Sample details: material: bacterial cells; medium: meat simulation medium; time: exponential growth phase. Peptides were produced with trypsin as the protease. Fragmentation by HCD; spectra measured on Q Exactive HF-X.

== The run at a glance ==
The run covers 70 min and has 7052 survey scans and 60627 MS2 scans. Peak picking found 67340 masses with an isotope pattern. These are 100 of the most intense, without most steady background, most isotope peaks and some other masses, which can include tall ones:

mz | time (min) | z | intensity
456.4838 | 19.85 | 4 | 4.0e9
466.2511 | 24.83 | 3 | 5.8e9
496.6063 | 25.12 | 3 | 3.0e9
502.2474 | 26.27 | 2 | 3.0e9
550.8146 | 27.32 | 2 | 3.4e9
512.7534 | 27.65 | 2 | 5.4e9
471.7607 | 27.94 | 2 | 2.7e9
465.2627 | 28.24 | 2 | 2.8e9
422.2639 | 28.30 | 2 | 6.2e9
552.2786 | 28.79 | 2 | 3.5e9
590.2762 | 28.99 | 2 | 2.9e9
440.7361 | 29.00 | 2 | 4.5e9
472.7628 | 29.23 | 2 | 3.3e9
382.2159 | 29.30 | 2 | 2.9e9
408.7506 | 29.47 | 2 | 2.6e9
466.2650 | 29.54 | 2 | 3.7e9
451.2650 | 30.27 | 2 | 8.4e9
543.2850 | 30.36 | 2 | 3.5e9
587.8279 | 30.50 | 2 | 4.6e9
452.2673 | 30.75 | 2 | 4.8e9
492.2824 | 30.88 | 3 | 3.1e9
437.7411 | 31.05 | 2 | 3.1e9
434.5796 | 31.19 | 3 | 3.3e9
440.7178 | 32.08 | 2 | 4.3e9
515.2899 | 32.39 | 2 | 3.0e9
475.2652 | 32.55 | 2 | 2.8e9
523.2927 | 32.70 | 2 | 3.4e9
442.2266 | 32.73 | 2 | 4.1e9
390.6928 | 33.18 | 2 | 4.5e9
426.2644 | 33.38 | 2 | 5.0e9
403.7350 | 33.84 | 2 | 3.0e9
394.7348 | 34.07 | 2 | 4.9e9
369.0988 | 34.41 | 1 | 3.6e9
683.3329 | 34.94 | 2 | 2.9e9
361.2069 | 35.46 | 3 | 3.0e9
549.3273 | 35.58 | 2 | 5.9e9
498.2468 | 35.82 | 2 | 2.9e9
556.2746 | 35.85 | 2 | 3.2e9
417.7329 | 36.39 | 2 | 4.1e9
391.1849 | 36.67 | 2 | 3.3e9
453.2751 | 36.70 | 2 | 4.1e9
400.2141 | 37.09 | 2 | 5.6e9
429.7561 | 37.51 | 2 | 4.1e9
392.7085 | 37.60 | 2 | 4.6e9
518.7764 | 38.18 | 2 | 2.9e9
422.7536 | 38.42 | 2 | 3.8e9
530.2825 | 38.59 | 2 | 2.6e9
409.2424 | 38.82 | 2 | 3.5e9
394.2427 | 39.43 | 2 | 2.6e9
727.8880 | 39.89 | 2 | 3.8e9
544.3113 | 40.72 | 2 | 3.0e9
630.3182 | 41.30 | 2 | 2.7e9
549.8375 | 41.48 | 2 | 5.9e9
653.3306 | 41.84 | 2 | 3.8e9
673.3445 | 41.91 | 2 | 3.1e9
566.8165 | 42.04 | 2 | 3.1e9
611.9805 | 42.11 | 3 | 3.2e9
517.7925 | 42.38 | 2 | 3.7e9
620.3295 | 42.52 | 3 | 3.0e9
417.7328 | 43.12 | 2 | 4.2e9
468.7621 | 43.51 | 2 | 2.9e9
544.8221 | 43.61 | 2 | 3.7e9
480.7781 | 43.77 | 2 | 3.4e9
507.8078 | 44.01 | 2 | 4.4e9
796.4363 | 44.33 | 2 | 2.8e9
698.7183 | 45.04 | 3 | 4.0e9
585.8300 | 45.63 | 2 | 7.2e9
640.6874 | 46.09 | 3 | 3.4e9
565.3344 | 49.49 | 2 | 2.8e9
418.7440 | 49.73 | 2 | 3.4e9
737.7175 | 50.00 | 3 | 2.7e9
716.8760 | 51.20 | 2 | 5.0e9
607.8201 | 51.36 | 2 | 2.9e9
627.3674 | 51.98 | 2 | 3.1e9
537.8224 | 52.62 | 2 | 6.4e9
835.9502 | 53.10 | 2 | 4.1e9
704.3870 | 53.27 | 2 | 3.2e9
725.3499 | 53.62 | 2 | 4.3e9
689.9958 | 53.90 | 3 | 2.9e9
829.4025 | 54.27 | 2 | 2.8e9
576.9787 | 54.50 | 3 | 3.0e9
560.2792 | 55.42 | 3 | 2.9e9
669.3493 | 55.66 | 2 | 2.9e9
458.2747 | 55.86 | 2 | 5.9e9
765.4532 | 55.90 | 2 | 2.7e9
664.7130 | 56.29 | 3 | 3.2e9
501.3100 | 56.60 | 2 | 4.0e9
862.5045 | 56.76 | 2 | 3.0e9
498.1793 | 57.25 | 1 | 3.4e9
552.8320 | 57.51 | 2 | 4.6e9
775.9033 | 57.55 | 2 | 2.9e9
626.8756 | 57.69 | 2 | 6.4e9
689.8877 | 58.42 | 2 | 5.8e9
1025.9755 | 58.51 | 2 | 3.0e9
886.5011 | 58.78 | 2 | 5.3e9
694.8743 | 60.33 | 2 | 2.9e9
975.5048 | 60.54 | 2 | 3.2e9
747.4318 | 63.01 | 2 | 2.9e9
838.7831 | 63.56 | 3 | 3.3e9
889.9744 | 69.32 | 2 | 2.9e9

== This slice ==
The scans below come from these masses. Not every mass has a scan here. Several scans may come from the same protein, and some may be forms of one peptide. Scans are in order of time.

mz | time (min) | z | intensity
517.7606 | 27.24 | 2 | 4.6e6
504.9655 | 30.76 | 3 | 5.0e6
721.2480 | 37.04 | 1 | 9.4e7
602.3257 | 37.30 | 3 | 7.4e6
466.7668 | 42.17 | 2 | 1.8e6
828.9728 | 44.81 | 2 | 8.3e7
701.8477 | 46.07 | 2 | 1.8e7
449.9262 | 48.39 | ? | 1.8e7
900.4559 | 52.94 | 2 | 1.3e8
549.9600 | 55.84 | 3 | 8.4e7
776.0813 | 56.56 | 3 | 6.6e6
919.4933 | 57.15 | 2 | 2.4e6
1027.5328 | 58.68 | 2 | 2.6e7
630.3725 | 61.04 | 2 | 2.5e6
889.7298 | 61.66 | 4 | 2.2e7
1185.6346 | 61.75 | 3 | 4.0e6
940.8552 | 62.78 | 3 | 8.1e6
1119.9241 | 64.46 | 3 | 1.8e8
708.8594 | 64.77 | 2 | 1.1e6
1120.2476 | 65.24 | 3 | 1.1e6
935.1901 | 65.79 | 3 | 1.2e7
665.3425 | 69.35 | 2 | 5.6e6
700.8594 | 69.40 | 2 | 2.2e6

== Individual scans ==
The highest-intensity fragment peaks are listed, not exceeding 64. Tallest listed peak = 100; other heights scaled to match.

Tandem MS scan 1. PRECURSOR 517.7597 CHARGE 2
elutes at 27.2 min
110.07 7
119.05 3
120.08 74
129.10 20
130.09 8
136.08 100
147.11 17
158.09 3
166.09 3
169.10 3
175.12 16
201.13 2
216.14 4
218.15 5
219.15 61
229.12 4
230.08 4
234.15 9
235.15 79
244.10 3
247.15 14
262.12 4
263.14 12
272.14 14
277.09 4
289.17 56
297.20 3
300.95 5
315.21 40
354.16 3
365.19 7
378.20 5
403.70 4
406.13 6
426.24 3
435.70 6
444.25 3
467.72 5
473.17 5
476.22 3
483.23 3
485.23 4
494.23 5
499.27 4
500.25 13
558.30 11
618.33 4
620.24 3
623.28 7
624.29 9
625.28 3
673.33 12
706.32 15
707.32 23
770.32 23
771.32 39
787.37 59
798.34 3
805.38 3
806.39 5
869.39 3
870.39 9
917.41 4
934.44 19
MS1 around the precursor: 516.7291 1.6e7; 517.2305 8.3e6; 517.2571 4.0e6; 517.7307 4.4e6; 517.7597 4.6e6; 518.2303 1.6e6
Top hit: VFNDNEPAK via the M+1 peak - very strong, 99%
Protein: Nucleoid-associated protein (KII88_08585, A0AB35G1A3)
What each peak is: immonium F at 120.08, y1-H2O+ at 129.10, y1-NH3+ at 130.09, y1+ at 147.11, internal PA at 169.10, y2-NH3+ at 201.13, y2+ at 218.15, a2+ at 219.15, internal ND at 230.08, internal NE at 244.10, b2+ at 247.15, internal FN at 262.12, y3-H2O+ at 297.20, y3+ at 315.21, y4-H2O+ at 426.24, y4+ at 444.25, y8++ at 467.72, internal NDNE at 473.17, b4+ at 476.22, y5+ at 558.30, y6+ at 673.33, y7+ at 787.37, b8-H2O+ at 869.39, b8-H2O+ isotope at 870.39, y8-NH3+ at 917.41, y8+ at 934.44

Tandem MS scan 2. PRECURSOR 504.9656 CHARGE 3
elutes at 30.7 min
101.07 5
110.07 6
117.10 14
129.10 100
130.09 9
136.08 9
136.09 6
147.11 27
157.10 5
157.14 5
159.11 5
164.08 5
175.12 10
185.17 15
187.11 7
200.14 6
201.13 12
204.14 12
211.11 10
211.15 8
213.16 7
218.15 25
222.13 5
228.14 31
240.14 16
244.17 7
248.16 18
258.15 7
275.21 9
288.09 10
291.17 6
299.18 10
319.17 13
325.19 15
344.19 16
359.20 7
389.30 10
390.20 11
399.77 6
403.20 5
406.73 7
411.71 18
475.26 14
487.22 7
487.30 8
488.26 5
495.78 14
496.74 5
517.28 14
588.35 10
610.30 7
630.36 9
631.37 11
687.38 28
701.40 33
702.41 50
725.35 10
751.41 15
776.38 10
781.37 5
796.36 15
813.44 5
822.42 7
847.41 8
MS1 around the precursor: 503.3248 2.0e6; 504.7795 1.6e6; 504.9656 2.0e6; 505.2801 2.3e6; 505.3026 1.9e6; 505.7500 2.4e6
Top hit: KIVDKEIPVENTK - strong, 90%
Protein: Nucleoid-associated protein (KII88_08585, A0AB35G1A3)
What each peak is: y1-NH3+ at 130.09, y1+ at 147.11, y2+ at 248.16, y6++ at 344.19, y6+ at 687.38

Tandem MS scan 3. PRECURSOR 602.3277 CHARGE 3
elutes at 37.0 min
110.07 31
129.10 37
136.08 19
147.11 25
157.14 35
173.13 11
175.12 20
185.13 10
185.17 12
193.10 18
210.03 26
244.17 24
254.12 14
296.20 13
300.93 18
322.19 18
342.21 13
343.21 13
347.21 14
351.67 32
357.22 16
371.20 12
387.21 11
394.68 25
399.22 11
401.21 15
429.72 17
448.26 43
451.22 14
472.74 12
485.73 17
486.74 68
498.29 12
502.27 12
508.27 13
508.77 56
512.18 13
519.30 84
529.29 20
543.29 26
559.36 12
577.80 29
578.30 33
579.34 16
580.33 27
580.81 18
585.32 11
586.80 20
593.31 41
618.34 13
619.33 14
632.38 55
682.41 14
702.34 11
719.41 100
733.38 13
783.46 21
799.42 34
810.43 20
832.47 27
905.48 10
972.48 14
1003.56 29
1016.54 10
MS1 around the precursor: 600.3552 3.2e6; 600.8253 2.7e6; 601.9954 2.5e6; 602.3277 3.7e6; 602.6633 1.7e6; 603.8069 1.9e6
Top hit: AIHGEHGVGNLSLATATR via the M+1 peak - very strong, 99%
Protein: Nucleoside hydrolase (KII88_04155, A0AB35FZA1)
What each peak is: immonium H at 110.07, a2+ at 157.14, y1+ at 175.12, b2+ at 185.13, b3+ at 322.19, y3+ at 347.21, b7++ at 351.67, internal LATA at 357.22, b8++ at 401.21, b9++ at 429.72, y4+ at 448.26, b10++ at 486.74, y5-NH3+ at 502.27, b5+ at 508.27, y5+ at 519.30, b11++ at 543.29, b12-H2O++ at 577.80, b12-NH3++ at 578.30, y12++ at 580.33, b12++ at 586.80, y6+ at 632.38, b7+ at 702.34, y7+ at 719.41, y15-NH3++ at 733.38, y16++ at 810.43, b10+ at 972.48, y10+ at 1003.56

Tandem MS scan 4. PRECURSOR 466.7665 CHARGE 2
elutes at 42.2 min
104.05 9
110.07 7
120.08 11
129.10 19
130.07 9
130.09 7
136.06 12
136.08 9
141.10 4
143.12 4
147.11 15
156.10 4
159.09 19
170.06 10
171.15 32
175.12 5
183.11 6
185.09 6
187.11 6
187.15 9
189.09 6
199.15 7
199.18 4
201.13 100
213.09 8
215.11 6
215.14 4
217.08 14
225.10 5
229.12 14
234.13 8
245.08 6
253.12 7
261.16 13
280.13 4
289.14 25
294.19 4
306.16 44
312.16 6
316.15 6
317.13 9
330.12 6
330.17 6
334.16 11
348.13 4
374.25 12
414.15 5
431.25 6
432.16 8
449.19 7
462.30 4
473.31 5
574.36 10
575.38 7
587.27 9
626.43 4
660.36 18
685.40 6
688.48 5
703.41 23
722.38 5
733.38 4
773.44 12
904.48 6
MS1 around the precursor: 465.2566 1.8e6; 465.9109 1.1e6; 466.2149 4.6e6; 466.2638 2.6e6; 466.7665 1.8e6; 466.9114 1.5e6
Top hit: DIETVLNK via the M+1 peak - very strong, 99%
Protein: Nucleoid-associated protein (KII88_08585, A0AB35G1A3)
What each peak is: y1-H2O+ at 129.10, y1-NH3+ at 130.09, y1+ at 147.11, a2+ at 201.13, b2+ at 229.12, y2+ at 261.16, a3+ at 330.17, y3+ at 374.25, y4+ at 473.31, y5+ at 574.36, y6-H2O+ at 685.40, y6+ at 703.41

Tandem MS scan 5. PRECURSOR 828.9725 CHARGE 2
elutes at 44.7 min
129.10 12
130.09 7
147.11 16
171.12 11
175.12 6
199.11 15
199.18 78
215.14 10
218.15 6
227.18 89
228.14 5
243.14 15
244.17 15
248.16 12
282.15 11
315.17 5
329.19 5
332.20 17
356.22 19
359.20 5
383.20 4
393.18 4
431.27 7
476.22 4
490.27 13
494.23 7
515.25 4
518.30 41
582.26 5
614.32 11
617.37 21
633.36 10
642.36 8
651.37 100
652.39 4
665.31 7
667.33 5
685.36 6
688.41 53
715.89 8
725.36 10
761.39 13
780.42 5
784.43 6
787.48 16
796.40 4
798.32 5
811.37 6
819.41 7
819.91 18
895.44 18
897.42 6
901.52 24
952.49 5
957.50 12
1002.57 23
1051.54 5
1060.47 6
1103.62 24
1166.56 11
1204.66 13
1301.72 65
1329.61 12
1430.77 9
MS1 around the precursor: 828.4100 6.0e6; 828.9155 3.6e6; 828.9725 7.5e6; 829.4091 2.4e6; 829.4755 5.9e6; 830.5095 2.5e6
Top hit: LLEPTTTNVAVSVNAK - very strong, 99%
Protein: Nucleoside hydrolase (KII88_04155, A0AB35FZA1)
What each peak is: y1-H2O+ at 129.10, y1-NH3+ at 130.09, y1+ at 147.11, internal VA at 171.12, internal PT at 199.11, a2+ at 199.18, internal LE-CO at 215.14, y2+ at 218.15, b2+ at 227.18, internal LE at 243.14, y3-NH3+ at 315.17, y3+ at 332.20, b3+ at 356.22, y4+ at 431.27, internal PTTTN at 515.25, y5+ at 518.30, internal PTTTNV at 614.32, y6+ at 617.37, y13-H2O++ at 642.36, y13++ at 651.37, y7+ at 688.41, y14++ at 715.89, y8+ at 787.48, y9+ at 901.52, y10+ at 1002.57, y11+ at 1103.62, y12+ at 1204.66, y13+ at 1301.72, y14+ at 1430.77
Probably co-isolated: RFSEFLDGVDNQTK, charge 2, m/z 828.41; its peaks: y2+ at 248.16, y4+ at 490.27, b5+ at 667.33, y7+ at 761.39, b6+ at 780.42, b7+ at 895.44, b9+ at 1051.54, b10+ at 1166.56

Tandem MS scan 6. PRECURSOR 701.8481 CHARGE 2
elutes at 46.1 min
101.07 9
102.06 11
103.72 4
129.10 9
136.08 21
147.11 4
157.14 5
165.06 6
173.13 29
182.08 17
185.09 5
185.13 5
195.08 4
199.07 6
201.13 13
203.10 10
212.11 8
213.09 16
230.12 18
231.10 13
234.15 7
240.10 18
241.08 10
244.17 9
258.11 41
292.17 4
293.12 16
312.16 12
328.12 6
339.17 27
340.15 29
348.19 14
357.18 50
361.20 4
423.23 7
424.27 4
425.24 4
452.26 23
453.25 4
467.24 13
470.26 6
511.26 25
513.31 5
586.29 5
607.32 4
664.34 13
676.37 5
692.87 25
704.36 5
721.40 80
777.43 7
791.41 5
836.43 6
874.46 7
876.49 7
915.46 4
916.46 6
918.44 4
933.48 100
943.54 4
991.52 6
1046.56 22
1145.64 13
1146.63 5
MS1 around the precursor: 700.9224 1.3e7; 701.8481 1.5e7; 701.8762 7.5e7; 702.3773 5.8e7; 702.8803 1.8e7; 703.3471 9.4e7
Top hit: SLYKDGLVDTEY - very strong, 99%
Protein: DUF4479 and tRNA-binding domain-containing protein (KII88_01040, A0AB35FX20)
What each peak is: immonium E at 102.06, immonium Y at 136.08, a2+ at 173.13, y1+ at 182.08, b2+ at 201.13, y2-H2O+ at 293.12, y9-H2O++ at 511.26, b5+ at 607.32, b6+ at 664.34, b7+ at 777.43, b8+ at 876.49, b9+ at 991.52
Probably co-isolated: QEVLPDPIYNSK, charge 2, m/z 701.88; its peaks: y1+ at 147.11, y2+ at 234.15, b2+ at 258.11, y3+ at 348.19, b3+ at 357.18, b4+ at 470.26, y6+ at 721.40, y7+ at 836.43, y8+ at 933.48, y9+ at 1046.56, y10+ at 1145.64

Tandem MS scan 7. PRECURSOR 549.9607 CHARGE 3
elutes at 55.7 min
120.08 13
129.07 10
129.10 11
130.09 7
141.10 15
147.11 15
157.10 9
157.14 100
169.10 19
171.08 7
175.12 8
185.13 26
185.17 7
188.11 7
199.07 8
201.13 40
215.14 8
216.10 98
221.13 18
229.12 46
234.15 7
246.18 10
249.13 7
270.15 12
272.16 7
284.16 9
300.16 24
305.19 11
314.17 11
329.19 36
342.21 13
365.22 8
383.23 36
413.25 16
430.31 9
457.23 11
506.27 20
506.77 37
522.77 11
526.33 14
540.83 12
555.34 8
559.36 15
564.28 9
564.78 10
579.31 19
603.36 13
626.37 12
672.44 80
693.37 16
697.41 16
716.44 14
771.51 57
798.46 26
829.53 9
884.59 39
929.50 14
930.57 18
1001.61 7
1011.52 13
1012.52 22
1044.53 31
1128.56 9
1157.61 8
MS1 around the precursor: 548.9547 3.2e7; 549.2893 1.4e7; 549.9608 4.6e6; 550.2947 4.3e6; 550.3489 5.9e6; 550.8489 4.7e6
Top hit: EAIIPYLDELADSAK - moderate, 65%
Protein: Shikimate dehydrogenase (NADP(+)) (aroE, A0A1D2LAQ0, Brochothrix thermosphacta), if the peptide is right
What each peak is: y1-H2O+ at 129.10, y1-NH3+ at 130.09, y1+ at 147.11, y2-NH3+ at 201.13, y3+ at 305.19, b3+ at 314.17, b10+ at 1157.61
Probably co-isolated: TNLVLEAIVK, charge 2, m/z 550.35; its peaks: b2+ at 216.10, y2+ at 246.18, b3+ at 329.19, y4+ at 430.31, y6+ at 672.44, y7+ at 771.51, y8+ at 884.59

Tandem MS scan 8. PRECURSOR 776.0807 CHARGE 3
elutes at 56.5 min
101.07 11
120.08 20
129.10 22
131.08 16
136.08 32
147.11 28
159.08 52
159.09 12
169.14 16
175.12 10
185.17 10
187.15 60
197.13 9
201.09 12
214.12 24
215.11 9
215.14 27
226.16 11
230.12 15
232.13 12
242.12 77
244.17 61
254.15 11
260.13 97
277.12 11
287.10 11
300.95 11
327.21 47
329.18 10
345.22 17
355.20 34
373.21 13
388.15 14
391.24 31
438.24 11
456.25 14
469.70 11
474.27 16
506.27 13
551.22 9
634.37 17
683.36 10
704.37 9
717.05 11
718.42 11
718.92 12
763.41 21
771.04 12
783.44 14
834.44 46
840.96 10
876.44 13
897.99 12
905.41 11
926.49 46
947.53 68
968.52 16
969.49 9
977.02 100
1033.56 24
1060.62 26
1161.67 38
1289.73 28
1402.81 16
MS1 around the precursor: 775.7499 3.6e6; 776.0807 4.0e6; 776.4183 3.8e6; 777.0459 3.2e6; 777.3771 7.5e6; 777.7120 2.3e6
Top hit: TGTITGNDYLQTILAEKDFPK via the M+1 peak - very strong, 99%
Protein: Nucleoid-associated protein (KII88_08585, A0AB35G1A3)
What each peak is: immonium Q at 101.07, immonium F at 120.08, y1-H2O+ at 129.10, a2+ at 131.08, immonium Y at 136.08, y1+ at 147.11, b2+ at 159.08, internal TI-CO at 187.15, internal TI-H2O at 197.13, internal AE at 201.09, internal TI at 215.14, y2-H2O+ at 226.16, internal QT at 230.12, a3+ at 232.13, b3-H2O+ at 242.12, y2+ at 244.17, b3+ at 260.13, internal GND at 287.10, internal AEK at 329.18, a4+ at 345.22, b4-H2O+ at 355.20, b4+ at 373.21, internal TGND at 388.15, y3+ at 391.24, b5-H2O+ at 456.25, y8++ at 474.27, y4+ at 506.27, y5+ at 634.37, y6+ at 763.41, y13++ at 783.44, y7+ at 834.44, y14++ at 840.96, y15++ at 897.99, b9-H2O+ at 905.41, y16++ at 926.49, y8+ at 947.53, y17-NH3++ at 968.52, y17++ at 977.02, y18++ at 1033.56, y9+ at 1060.62, y10+ at 1161.67, y11+ at 1289.73, y12+ at 1402.81

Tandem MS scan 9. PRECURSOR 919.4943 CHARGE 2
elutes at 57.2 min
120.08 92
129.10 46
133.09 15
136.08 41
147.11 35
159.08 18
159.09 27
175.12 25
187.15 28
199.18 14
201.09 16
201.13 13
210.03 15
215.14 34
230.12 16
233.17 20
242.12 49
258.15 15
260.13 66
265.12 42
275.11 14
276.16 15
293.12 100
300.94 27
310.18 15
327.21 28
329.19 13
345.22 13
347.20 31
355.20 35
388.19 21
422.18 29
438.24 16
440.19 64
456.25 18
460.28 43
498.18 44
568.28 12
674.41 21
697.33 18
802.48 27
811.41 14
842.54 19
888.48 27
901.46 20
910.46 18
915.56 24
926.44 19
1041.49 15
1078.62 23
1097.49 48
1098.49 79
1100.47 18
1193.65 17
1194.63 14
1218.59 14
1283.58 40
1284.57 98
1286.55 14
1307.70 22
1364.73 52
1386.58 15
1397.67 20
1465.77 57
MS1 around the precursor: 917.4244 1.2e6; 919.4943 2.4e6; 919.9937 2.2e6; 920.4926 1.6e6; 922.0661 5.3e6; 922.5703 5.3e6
Top hit: TGTITGNDYLQTILAEK - very strong, 99%
Protein: Nucleoid-associated protein (KII88_08585, A0AB35G1A3)
What each peak is: y1-H2O+ at 129.10, immonium Y at 136.08, y1+ at 147.11, b2+ at 159.08, b3-H2O+ at 242.12, y2-H2O+ at 258.15, b3+ at 260.13, y2+ at 276.16, y3-H2O+ at 329.19, y3+ at 347.20, b4-H2O+ at 355.20, b5-H2O+ at 456.25, y4+ at 460.28, y6+ at 674.41, y7+ at 802.48, y8+ at 915.56, y9+ at 1078.62, y10+ at 1193.65, y11+ at 1307.70, y12+ at 1364.73, y13+ at 1465.77

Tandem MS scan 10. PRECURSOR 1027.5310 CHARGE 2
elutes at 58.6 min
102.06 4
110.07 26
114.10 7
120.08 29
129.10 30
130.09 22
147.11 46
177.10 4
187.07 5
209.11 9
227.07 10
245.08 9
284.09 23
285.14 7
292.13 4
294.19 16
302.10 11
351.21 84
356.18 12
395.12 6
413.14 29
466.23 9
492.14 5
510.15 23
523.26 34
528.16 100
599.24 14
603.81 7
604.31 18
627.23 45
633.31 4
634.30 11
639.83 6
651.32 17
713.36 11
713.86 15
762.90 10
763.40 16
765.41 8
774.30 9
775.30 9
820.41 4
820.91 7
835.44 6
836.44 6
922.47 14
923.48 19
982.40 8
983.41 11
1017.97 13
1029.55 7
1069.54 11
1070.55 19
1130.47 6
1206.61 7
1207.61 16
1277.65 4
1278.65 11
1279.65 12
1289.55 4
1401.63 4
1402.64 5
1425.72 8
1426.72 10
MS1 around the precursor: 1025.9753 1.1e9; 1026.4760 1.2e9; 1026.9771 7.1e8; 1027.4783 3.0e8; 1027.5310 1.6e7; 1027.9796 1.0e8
Top hit: no reliable match

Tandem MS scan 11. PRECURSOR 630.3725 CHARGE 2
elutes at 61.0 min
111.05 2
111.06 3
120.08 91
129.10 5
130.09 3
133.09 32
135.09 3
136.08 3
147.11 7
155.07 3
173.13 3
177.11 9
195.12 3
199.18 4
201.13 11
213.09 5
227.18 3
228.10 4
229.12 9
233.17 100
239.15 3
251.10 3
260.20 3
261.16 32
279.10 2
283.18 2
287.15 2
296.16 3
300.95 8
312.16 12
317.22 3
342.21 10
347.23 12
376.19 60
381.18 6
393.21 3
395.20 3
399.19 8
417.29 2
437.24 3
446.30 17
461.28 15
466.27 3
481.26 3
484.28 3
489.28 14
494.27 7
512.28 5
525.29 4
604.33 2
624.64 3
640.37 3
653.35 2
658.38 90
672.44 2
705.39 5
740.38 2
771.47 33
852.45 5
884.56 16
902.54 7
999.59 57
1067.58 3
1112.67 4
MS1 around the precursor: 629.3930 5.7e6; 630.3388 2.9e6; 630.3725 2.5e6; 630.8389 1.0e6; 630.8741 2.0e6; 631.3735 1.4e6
Top hit: FLDIIPDVSIK - very strong, 99%
Protein: Nucleoid-associated protein (KII88_08585, A0AB35G1A3)
What each peak is: immonium F at 120.08, y1-H2O+ at 129.10, y1-NH3+ at 130.09, y1+ at 147.11, internal SI-CO at 173.13, internal II-CO at 199.18, internal SI at 201.13, internal PD at 213.09, internal II at 227.18, internal LD at 229.12, a2+ at 233.17, y2+ at 260.20, b2+ at 261.16, internal PDV at 312.16, internal LDI at 342.21, y3+ at 347.23, b3+ at 376.19, internal PDVS at 399.19, y4+ at 446.30, a4+ at 461.28, b4+ at 489.28, internal PDVSI at 512.28, y6-H2O+ at 640.37, y6+ at 658.38, y7+ at 771.47, y8+ at 884.56, y9+ at 999.59, y10+ at 1112.67

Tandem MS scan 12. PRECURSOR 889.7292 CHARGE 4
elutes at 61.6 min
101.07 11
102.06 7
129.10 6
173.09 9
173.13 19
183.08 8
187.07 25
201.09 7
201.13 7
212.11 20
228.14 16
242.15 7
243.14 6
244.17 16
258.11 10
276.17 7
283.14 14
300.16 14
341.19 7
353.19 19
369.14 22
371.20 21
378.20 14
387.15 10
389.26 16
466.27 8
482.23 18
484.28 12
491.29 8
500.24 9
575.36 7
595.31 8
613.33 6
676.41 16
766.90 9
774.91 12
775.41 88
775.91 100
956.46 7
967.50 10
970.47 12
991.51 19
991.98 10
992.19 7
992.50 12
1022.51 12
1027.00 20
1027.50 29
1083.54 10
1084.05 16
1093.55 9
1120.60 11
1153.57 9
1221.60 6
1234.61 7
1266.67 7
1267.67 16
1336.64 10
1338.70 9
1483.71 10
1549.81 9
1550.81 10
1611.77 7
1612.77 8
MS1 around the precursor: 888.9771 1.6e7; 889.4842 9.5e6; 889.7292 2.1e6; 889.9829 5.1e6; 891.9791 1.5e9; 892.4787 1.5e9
Top hit: ELQLVGAPDKPGALILPENFGEIGEPFDFDKAK via the M+1 peak - strong, 90%
Protein: DUF4479 and tRNA-binding domain-containing protein (KII88_01040, A0AB35FX20)
What each peak is: immonium Q at 101.07, a1+ at 102.06, y1-H2O+ at 129.10, y2-NH3+ at 201.13, b2+ at 243.14, b3-H2O+ at 353.19, b3+ at 371.20, b4-H2O+ at 466.27, b4+ at 484.28, y8+ at 967.50, y17++ at 970.47, y28+++ at 991.51, y18++ at 1027.00, y18++ isotope at 1027.50, y19++ at 1083.54, y19++ isotope at 1084.05, y10+ at 1153.57, y11+ at 1266.67, y11+ isotope at 1267.67

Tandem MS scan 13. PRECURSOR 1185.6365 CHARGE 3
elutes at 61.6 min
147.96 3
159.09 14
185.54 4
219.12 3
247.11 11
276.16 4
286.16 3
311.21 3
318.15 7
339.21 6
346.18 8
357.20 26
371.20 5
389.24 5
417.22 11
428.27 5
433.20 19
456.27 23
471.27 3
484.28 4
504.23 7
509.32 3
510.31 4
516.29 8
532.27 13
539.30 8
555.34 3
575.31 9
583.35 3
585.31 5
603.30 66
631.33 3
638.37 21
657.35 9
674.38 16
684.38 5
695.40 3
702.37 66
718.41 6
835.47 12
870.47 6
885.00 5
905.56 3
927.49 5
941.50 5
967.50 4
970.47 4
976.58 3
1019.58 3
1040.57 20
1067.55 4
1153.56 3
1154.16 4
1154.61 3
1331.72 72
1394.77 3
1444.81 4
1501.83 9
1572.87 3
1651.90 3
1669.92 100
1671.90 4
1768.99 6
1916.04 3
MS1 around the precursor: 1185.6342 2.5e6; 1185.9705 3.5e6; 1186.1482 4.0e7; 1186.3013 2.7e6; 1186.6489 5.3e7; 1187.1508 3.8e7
Top hit: ELQLVGAPDKPGALILPENFGEIGEPFDFDKAK - weak, 50%
Protein: DUF4479 and tRNA-binding domain-containing protein (KII88_01040, A0AB35FX20), if the peptide is right
What each peak is: b3+ at 371.20, b4+ at 484.28, b5+ at 583.35, b14++ at 695.40, y8+ at 967.50, y17++ at 970.47, y10+ at 1153.56
Probably co-isolated: AVWVM[Oxidation]VPAGIPTNSTIDTLIEK, charge 2, m/z 1186.15; its peaks: y2+ at 276.16, b3+ at 357.20, y3+ at 389.24, b4+ at 456.27, b5+ at 603.30, b6+ at 702.37, y6+ at 718.41, b8+ at 870.47, b9+ at 927.49, y9+ at 1019.58, b10+ at 1040.57, y12+ at 1331.72, y13+ at 1444.81, y14+ at 1501.83, y15+ at 1572.87, y16+ at 1669.92, y17+ at 1768.99, y18+ at 1916.04

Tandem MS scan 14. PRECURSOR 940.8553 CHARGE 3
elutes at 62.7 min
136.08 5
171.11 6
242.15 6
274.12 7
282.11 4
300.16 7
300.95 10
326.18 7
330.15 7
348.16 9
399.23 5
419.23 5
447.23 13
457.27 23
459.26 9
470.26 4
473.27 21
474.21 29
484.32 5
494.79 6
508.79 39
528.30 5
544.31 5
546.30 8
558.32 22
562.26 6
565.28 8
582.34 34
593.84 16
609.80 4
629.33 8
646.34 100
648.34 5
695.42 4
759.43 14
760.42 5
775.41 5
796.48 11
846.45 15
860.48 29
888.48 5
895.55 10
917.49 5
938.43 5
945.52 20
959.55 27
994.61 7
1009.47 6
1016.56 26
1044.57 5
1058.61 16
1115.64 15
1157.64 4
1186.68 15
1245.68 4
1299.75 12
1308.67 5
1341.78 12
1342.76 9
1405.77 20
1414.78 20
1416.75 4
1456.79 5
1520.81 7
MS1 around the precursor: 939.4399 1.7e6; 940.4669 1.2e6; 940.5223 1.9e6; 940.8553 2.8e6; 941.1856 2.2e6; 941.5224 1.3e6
Top hit: GAALHDPLAVAVAIDPSYVVTIPLNM[Oxidation]R via the M+1 peak - strong, 95%
Protein: Nucleoside hydrolase (KII88_04155, A0AB35FZA1)
What each peak is: immonium Y at 136.08, internal AV at 171.11, internal AVA at 242.15, internal AID at 300.16, internal DPL at 326.18, internal PSY-H2O at 330.15, internal PSY at 348.16, internal VAID at 399.23, internal PSYV at 447.23, b10++ at 473.27, b11++ at 508.79, internal PSYVV at 546.30, b12++ at 558.32, b6+ at 565.28, y5-CH4SO+ at 582.34, b13++ at 593.84, y5+ at 646.34, y6-CH4SO+ at 695.42, y6+ at 759.43, b8+ at 775.41, y7-CH4SO+ at 796.48, b9+ at 846.45, y7+ at 860.48, y8-CH4SO+ at 895.55, b10+ at 945.52, y8+ at 959.55, y9-CH4SO+ at 994.61, b11+ at 1016.56, y9+ at 1058.61, b12+ at 1115.64, b13+ at 1186.68, y23-NH3++ at 1245.68, b14+ at 1299.75, y12-CH4SO+ at 1341.78, y12+ at 1405.77, b15+ at 1414.78, y13-CH4SO+ at 1456.79, y13+ at 1520.81

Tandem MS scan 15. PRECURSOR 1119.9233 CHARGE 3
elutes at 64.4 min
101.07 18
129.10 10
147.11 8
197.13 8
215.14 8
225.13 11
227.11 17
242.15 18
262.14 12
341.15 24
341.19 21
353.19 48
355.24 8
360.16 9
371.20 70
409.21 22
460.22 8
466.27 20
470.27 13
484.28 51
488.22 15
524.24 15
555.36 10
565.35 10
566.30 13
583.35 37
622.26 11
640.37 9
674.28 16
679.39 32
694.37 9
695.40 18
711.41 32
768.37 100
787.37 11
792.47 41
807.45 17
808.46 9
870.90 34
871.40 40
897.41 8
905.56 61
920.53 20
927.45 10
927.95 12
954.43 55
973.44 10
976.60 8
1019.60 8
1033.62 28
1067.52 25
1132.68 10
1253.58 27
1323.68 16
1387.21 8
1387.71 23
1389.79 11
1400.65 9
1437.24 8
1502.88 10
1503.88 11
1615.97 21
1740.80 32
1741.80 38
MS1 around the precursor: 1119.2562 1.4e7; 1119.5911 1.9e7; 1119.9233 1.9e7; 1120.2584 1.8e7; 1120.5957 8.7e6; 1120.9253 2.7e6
Top hit: ELQLVGAPDKPGALILPEN[Deamidated]FGEIGEPFDFDK via the M+1 peak - weak, 50%; alternatively ELQLVGAPDKPGALILPENFGEIGEPFDFDK via the M+2 peak - weak, 40%
Deamidation and a 13C precursor both add about 1 Da.
Protein: DUF4479 and tRNA-binding domain-containing protein (KII88_01040, A0AB35FX20)
What each peak is (first sequence): immonium Q at 101.07, y1-H2O+ at 129.10, y1+ at 147.11, a2+ at 215.14, b2-H2O+ at 225.13, internal PE at 227.11, internal LQ at 242.15, y2+ at 262.14, internal GAPD at 341.15, internal PDK at 341.19, b3-H2O+ at 353.19, internal LQL at 355.24, internal PFD at 360.16, b3+ at 371.20, y3+ at 409.21, b4-H2O+ at 466.27, b4+ at 484.28, y4+ at 524.24, a5+ at 555.36, internal PDKPGA at 566.30, b5+ at 583.35, internal PFDFD at 622.26, b6+ at 640.37, b14++ at 695.40, b7+ at 711.41, y6+ at 768.37, b8+ at 808.46, y7+ at 897.41, y8+ at 954.43, y9+ at 1067.52, y11+ at 1253.58, y24++ at 1323.68, y26++ at 1387.71, b14+ at 1389.79, y12+ at 1400.65, y27++ at 1437.24, b15+ at 1502.88, b15+ isotope at 1503.88, b16+ at 1615.97

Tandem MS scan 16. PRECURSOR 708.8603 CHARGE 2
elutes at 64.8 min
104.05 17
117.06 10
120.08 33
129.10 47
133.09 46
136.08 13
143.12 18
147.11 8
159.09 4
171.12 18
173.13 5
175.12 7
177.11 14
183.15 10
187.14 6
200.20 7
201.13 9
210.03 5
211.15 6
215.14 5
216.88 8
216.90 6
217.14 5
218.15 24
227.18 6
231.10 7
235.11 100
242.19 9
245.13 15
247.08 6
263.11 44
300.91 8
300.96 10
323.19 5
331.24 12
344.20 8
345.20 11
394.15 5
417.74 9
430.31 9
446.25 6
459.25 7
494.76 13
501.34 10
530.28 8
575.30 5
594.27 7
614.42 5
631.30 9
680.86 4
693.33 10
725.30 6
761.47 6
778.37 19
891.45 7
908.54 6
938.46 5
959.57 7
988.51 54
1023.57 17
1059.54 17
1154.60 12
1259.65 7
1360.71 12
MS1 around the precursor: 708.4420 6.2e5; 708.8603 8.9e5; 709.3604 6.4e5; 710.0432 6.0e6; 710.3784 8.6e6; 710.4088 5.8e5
Top hit: DFMDFM[Oxidation]IAVLKA - very strong, 99%
Protein: Nucleoside hydrolase (KII88_04155, A0AB35FZA1)
What each peak is: immonium M at 104.05, immonium F at 120.08, y2-NH3+ at 201.13, y2+ at 218.15, a2+ at 235.11, b2+ at 263.11, y3+ at 331.24, b3+ at 394.15, y4+ at 430.31, y5+ at 501.34, y6+ at 614.42, y7+ at 761.47, y8+ at 908.54, y9-CH4SO+ at 959.57, y9+ at 1023.57, y10+ at 1154.60

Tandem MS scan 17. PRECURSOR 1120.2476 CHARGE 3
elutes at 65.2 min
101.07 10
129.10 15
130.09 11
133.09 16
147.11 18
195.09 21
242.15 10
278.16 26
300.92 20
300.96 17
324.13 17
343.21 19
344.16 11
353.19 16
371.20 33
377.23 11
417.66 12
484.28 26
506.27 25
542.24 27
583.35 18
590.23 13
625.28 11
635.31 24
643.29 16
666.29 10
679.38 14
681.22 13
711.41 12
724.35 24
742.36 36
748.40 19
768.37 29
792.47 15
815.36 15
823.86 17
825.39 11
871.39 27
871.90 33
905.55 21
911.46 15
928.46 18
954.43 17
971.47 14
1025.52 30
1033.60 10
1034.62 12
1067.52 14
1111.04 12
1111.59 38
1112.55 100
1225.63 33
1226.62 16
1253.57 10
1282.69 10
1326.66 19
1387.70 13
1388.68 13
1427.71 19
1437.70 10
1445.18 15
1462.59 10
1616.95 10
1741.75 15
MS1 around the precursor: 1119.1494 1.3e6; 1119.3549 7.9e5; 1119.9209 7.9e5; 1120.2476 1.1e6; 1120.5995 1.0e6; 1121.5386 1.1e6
Top hit: ELQLVGAPDKPGALILPEN[Deamidated]FGEIGEPFDFDK via the M+2 peak - strong, 90%
Protein: DUF4479 and tRNA-binding domain-containing protein (KII88_01040, A0AB35FX20)
What each peak is: immonium Q at 101.07, y1-H2O+ at 129.10, y1-NH3+ at 130.09, y1+ at 147.11, internal GAL at 242.15, b3-H2O+ at 353.19, b3+ at 371.20, b4+ at 484.28, b5+ at 583.35, b7+ at 711.41, y6+ at 768.37, y15++ at 871.39, y15++ isotope at 871.90, y8+ at 954.43, y9+ at 1067.52, y11+ at 1253.57, y26++ at 1387.70

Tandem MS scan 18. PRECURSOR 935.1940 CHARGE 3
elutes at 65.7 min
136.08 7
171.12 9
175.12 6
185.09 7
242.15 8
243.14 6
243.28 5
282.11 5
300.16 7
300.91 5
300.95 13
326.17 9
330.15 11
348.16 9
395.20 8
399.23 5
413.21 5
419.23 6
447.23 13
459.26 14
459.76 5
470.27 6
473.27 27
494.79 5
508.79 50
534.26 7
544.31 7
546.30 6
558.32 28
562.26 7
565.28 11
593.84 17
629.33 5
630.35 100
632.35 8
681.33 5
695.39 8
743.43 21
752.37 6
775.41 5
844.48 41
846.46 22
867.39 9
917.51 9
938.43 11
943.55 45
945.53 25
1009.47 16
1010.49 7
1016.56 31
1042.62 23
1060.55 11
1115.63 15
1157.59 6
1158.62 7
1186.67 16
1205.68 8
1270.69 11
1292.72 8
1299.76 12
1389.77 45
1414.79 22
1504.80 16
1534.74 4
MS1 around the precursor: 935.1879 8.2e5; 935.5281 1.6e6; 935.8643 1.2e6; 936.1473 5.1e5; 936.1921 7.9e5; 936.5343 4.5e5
Top hit: GAALHDPLAVAVAIDPSYVVTIPLNMR - very strong, 99%
Protein: Nucleoside hydrolase (KII88_04155, A0AB35FZA1)
What each peak is: immonium Y at 136.08, internal AV at 171.12, y1+ at 175.12, internal PS at 185.09, internal AVA at 242.15, internal AID at 300.16, internal DPL at 326.17, internal PSY-H2O at 330.15, internal PSY at 348.16, internal VAID at 399.23, internal IDPS at 413.21, internal PSYV at 447.23, b10++ at 473.27, b11++ at 508.79, internal PSYVV at 546.30, b12++ at 558.32, b6+ at 565.28, b13++ at 593.84, y5+ at 630.35, y12++ at 695.39, y6+ at 743.43, b8+ at 775.41, y7+ at 844.48, b9+ at 846.46, y8+ at 943.55, b10+ at 945.53, b11+ at 1016.56, y9+ at 1042.62, b12+ at 1115.63, b13+ at 1186.67, y10+ at 1205.68, y11+ at 1292.72, b14+ at 1299.76, y12+ at 1389.77, b15+ at 1414.79, y13+ at 1504.80

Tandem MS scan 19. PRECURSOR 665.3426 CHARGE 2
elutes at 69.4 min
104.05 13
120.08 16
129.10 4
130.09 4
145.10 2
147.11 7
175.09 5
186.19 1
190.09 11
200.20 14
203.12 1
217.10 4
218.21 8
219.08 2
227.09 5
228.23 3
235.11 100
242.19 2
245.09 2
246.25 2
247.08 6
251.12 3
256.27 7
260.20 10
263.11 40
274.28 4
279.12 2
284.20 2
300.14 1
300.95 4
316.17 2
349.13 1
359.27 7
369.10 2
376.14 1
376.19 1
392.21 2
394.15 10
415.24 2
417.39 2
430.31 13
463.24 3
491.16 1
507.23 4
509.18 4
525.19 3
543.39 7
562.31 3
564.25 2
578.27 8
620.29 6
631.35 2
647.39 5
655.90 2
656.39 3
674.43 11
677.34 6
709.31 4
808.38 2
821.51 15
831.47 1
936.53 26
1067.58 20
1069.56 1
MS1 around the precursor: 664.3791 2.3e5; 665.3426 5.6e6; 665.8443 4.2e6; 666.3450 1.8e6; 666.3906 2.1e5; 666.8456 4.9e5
Relative to scan 16, this peptide measures about 87.04 Da lighter. Shared peaks include scan 16's b2+ and b3+. Moved by the same mass: scan 16's y7+ to 674.43 (y6+ here), y8+ to 821.51 (y7+ here), y9+ to 936.53 (y8+ here), y10+ to 1067.58 (y9+ here).
Top hit: DFMDFMIAVLK - very strong, 99%
Protein: Nucleoside hydrolase (KII88_04155, A0AB35FZA1)
What each peak is: immonium M at 104.05, immonium F at 120.08, y1-H2O+ at 129.10, y1-NH3+ at 130.09, y1+ at 147.11, internal MD-CO at 219.08, a2+ at 235.11, y2-H2O+ at 242.19, b2-H2O+ at 245.09, internal MD at 247.08, internal FM-CO at 251.12, y2+ at 260.20, b2+ at 263.11, internal FM at 279.12, internal IAV at 284.20, internal MIA at 316.17, y3+ at 359.27, b3-H2O+ at 376.14, internal FMI at 392.21, b3+ at 394.15, internal MIAV at 415.24, y4+ at 430.31, internal FMIA at 463.24, b4-H2O+ at 491.16, internal DFMI at 507.23, b4+ at 509.18, internal MDFM at 525.19, y5+ at 543.39, y6+ at 674.43, y7+ at 821.51, y8+ at 936.53, y9+ at 1067.58

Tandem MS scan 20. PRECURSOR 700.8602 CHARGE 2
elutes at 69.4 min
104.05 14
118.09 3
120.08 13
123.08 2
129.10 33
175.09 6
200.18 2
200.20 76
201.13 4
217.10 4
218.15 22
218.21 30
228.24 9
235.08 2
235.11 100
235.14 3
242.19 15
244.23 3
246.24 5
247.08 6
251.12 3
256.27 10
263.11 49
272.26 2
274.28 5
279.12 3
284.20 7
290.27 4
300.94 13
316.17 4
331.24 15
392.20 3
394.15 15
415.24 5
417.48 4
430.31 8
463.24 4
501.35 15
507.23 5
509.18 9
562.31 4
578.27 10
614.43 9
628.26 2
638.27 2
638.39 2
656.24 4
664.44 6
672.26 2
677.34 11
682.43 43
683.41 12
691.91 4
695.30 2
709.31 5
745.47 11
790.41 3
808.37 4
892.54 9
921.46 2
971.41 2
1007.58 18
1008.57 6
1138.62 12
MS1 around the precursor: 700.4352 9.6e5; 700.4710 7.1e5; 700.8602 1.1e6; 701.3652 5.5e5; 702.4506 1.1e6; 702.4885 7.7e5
Against scan 16, this peptide measures about 16.00 Da lighter. Recurring here: scan 16's b2+, b3+, y2+, y3+, y4+, y5+ and y6+. Moved by the same mass: scan 16's y7+ to 745.47, y8+ to 892.54, y9+ to 1007.58, y10+ to 1138.62.
Top hit: DFMDFMIAVLKA - very strong, 99%
Protein: Nucleoside hydrolase (KII88_04155, A0AB35FZA1)
What each peak is: immonium M at 104.05, immonium F at 120.08, y2-NH3+ at 201.13, y2+ at 218.15, a2+ at 235.11, internal LK at 242.19, internal MD at 247.08, internal FM-CO at 251.12, b2+ at 263.11, internal FM at 279.12, internal IAV at 284.20, internal MIA at 316.17, y3+ at 331.24, internal FMI at 392.20, b3+ at 394.15, internal MIAV at 415.24, y4+ at 430.31, y5+ at 501.35, internal DFMI at 507.23, b4+ at 509.18, y6+ at 614.43, a5+ at 628.26, b5+ at 656.24, y7+ at 745.47, y8+ at 892.54, b8+ at 971.41, y9+ at 1007.58, y10+ at 1138.62

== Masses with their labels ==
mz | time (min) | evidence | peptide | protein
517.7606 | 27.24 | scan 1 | VFNDNEPAK via the M+1 peak | Nucleoid-associated protein (A0AB35G1A3)
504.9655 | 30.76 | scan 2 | KIVDKEIPVENTK | Nucleoid-associated protein (A0AB35G1A3)
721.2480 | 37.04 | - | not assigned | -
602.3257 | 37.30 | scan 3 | AIHGEHGVGNLSLATATR via the M+1 peak | Nucleoside hydrolase (A0AB35FZA1)
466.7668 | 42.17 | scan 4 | DIETVLNK via the M+1 peak | Nucleoid-associated protein (A0AB35G1A3)
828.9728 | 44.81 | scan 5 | LLEPTTTNVAVSVNAK | Nucleoside hydrolase (A0AB35FZA1)
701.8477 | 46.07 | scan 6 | SLYKDGLVDTEY | DUF4479 and tRNA-binding domain-containing protein (A0AB35FX20)
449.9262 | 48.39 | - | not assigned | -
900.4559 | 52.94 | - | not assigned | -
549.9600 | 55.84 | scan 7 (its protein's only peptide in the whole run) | EAIIPYLDELADSAK (uncertain) | aroE, if the peptide is right (rests on one peptide)
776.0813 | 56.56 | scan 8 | TGTITGNDYLQTILAEKDFPK via the M+1 peak | Nucleoid-associated protein (A0AB35G1A3)
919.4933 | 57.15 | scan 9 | TGTITGNDYLQTILAEK | Nucleoid-associated protein (A0AB35G1A3)
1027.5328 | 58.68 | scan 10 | not assigned | -
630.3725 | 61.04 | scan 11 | FLDIIPDVSIK | Nucleoid-associated protein (A0AB35G1A3)
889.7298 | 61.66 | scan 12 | ELQLVGAPDKPGALILPENFGEIGEPFDFDKAK via the M+1 peak | DUF4479 and tRNA-binding domain-containing protein (A0AB35FX20)
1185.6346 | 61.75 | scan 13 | ELQLVGAPDKPGALILPENFGEIGEPFDFDKAK (uncertain) | DUF4479 and tRNA-binding domain-containing protein (A0AB35FX20), if the peptide is right
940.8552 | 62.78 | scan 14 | GAALHDPLAVAVAIDPSYVVTIPLNM[Oxidation]R via the M+1 peak | Nucleoside hydrolase (A0AB35FZA1)
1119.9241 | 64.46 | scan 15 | ELQLVGAPDKPGALILPEN[Deamidated]FGEIGEPFDFDK via the M+1 peak (uncertain) | DUF4479 and tRNA-binding domain-containing protein (A0AB35FX20)
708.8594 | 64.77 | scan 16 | DFMDFM[Oxidation]IAVLKA | Nucleoside hydrolase (A0AB35FZA1)
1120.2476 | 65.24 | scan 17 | ELQLVGAPDKPGALILPEN[Deamidated]FGEIGEPFDFDK via the M+2 peak | DUF4479 and tRNA-binding domain-containing protein (A0AB35FX20)
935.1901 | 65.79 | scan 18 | GAALHDPLAVAVAIDPSYVVTIPLNMR | Nucleoside hydrolase (A0AB35FZA1)
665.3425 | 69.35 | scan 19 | DFMDFMIAVLK | Nucleoside hydrolase (A0AB35FZA1)
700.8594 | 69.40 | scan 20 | DFMDFMIAVLKA | Nucleoside hydrolase (A0AB35FZA1)

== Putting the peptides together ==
- Scans 1, 2, 4, 8, 9 and 11: 6 peptides of Nucleoid-associated protein (KII88_08585, A0AB35G1A3). These scans cover residues 50-70, 181-191, 242-250, 260-272 and 320-327 of its 330 residues.
- Scans 3, 5, 14, 16, 18, 19 and 20: 5 peptides of Nucleoside hydrolase (KII88_04155, A0AB35FZA1). These scans cover residues 85-102, 242-268, 288-303 and 308-319 of its 319 residues.
- Scans 6, 12, 15 and 17: 3 peptides of DUF4479 and tRNA-binding domain-containing protein (KII88_01040, A0AB35FX20). These scans cover residues 174-218 of its 218 residues. Scan 13 may belong here too.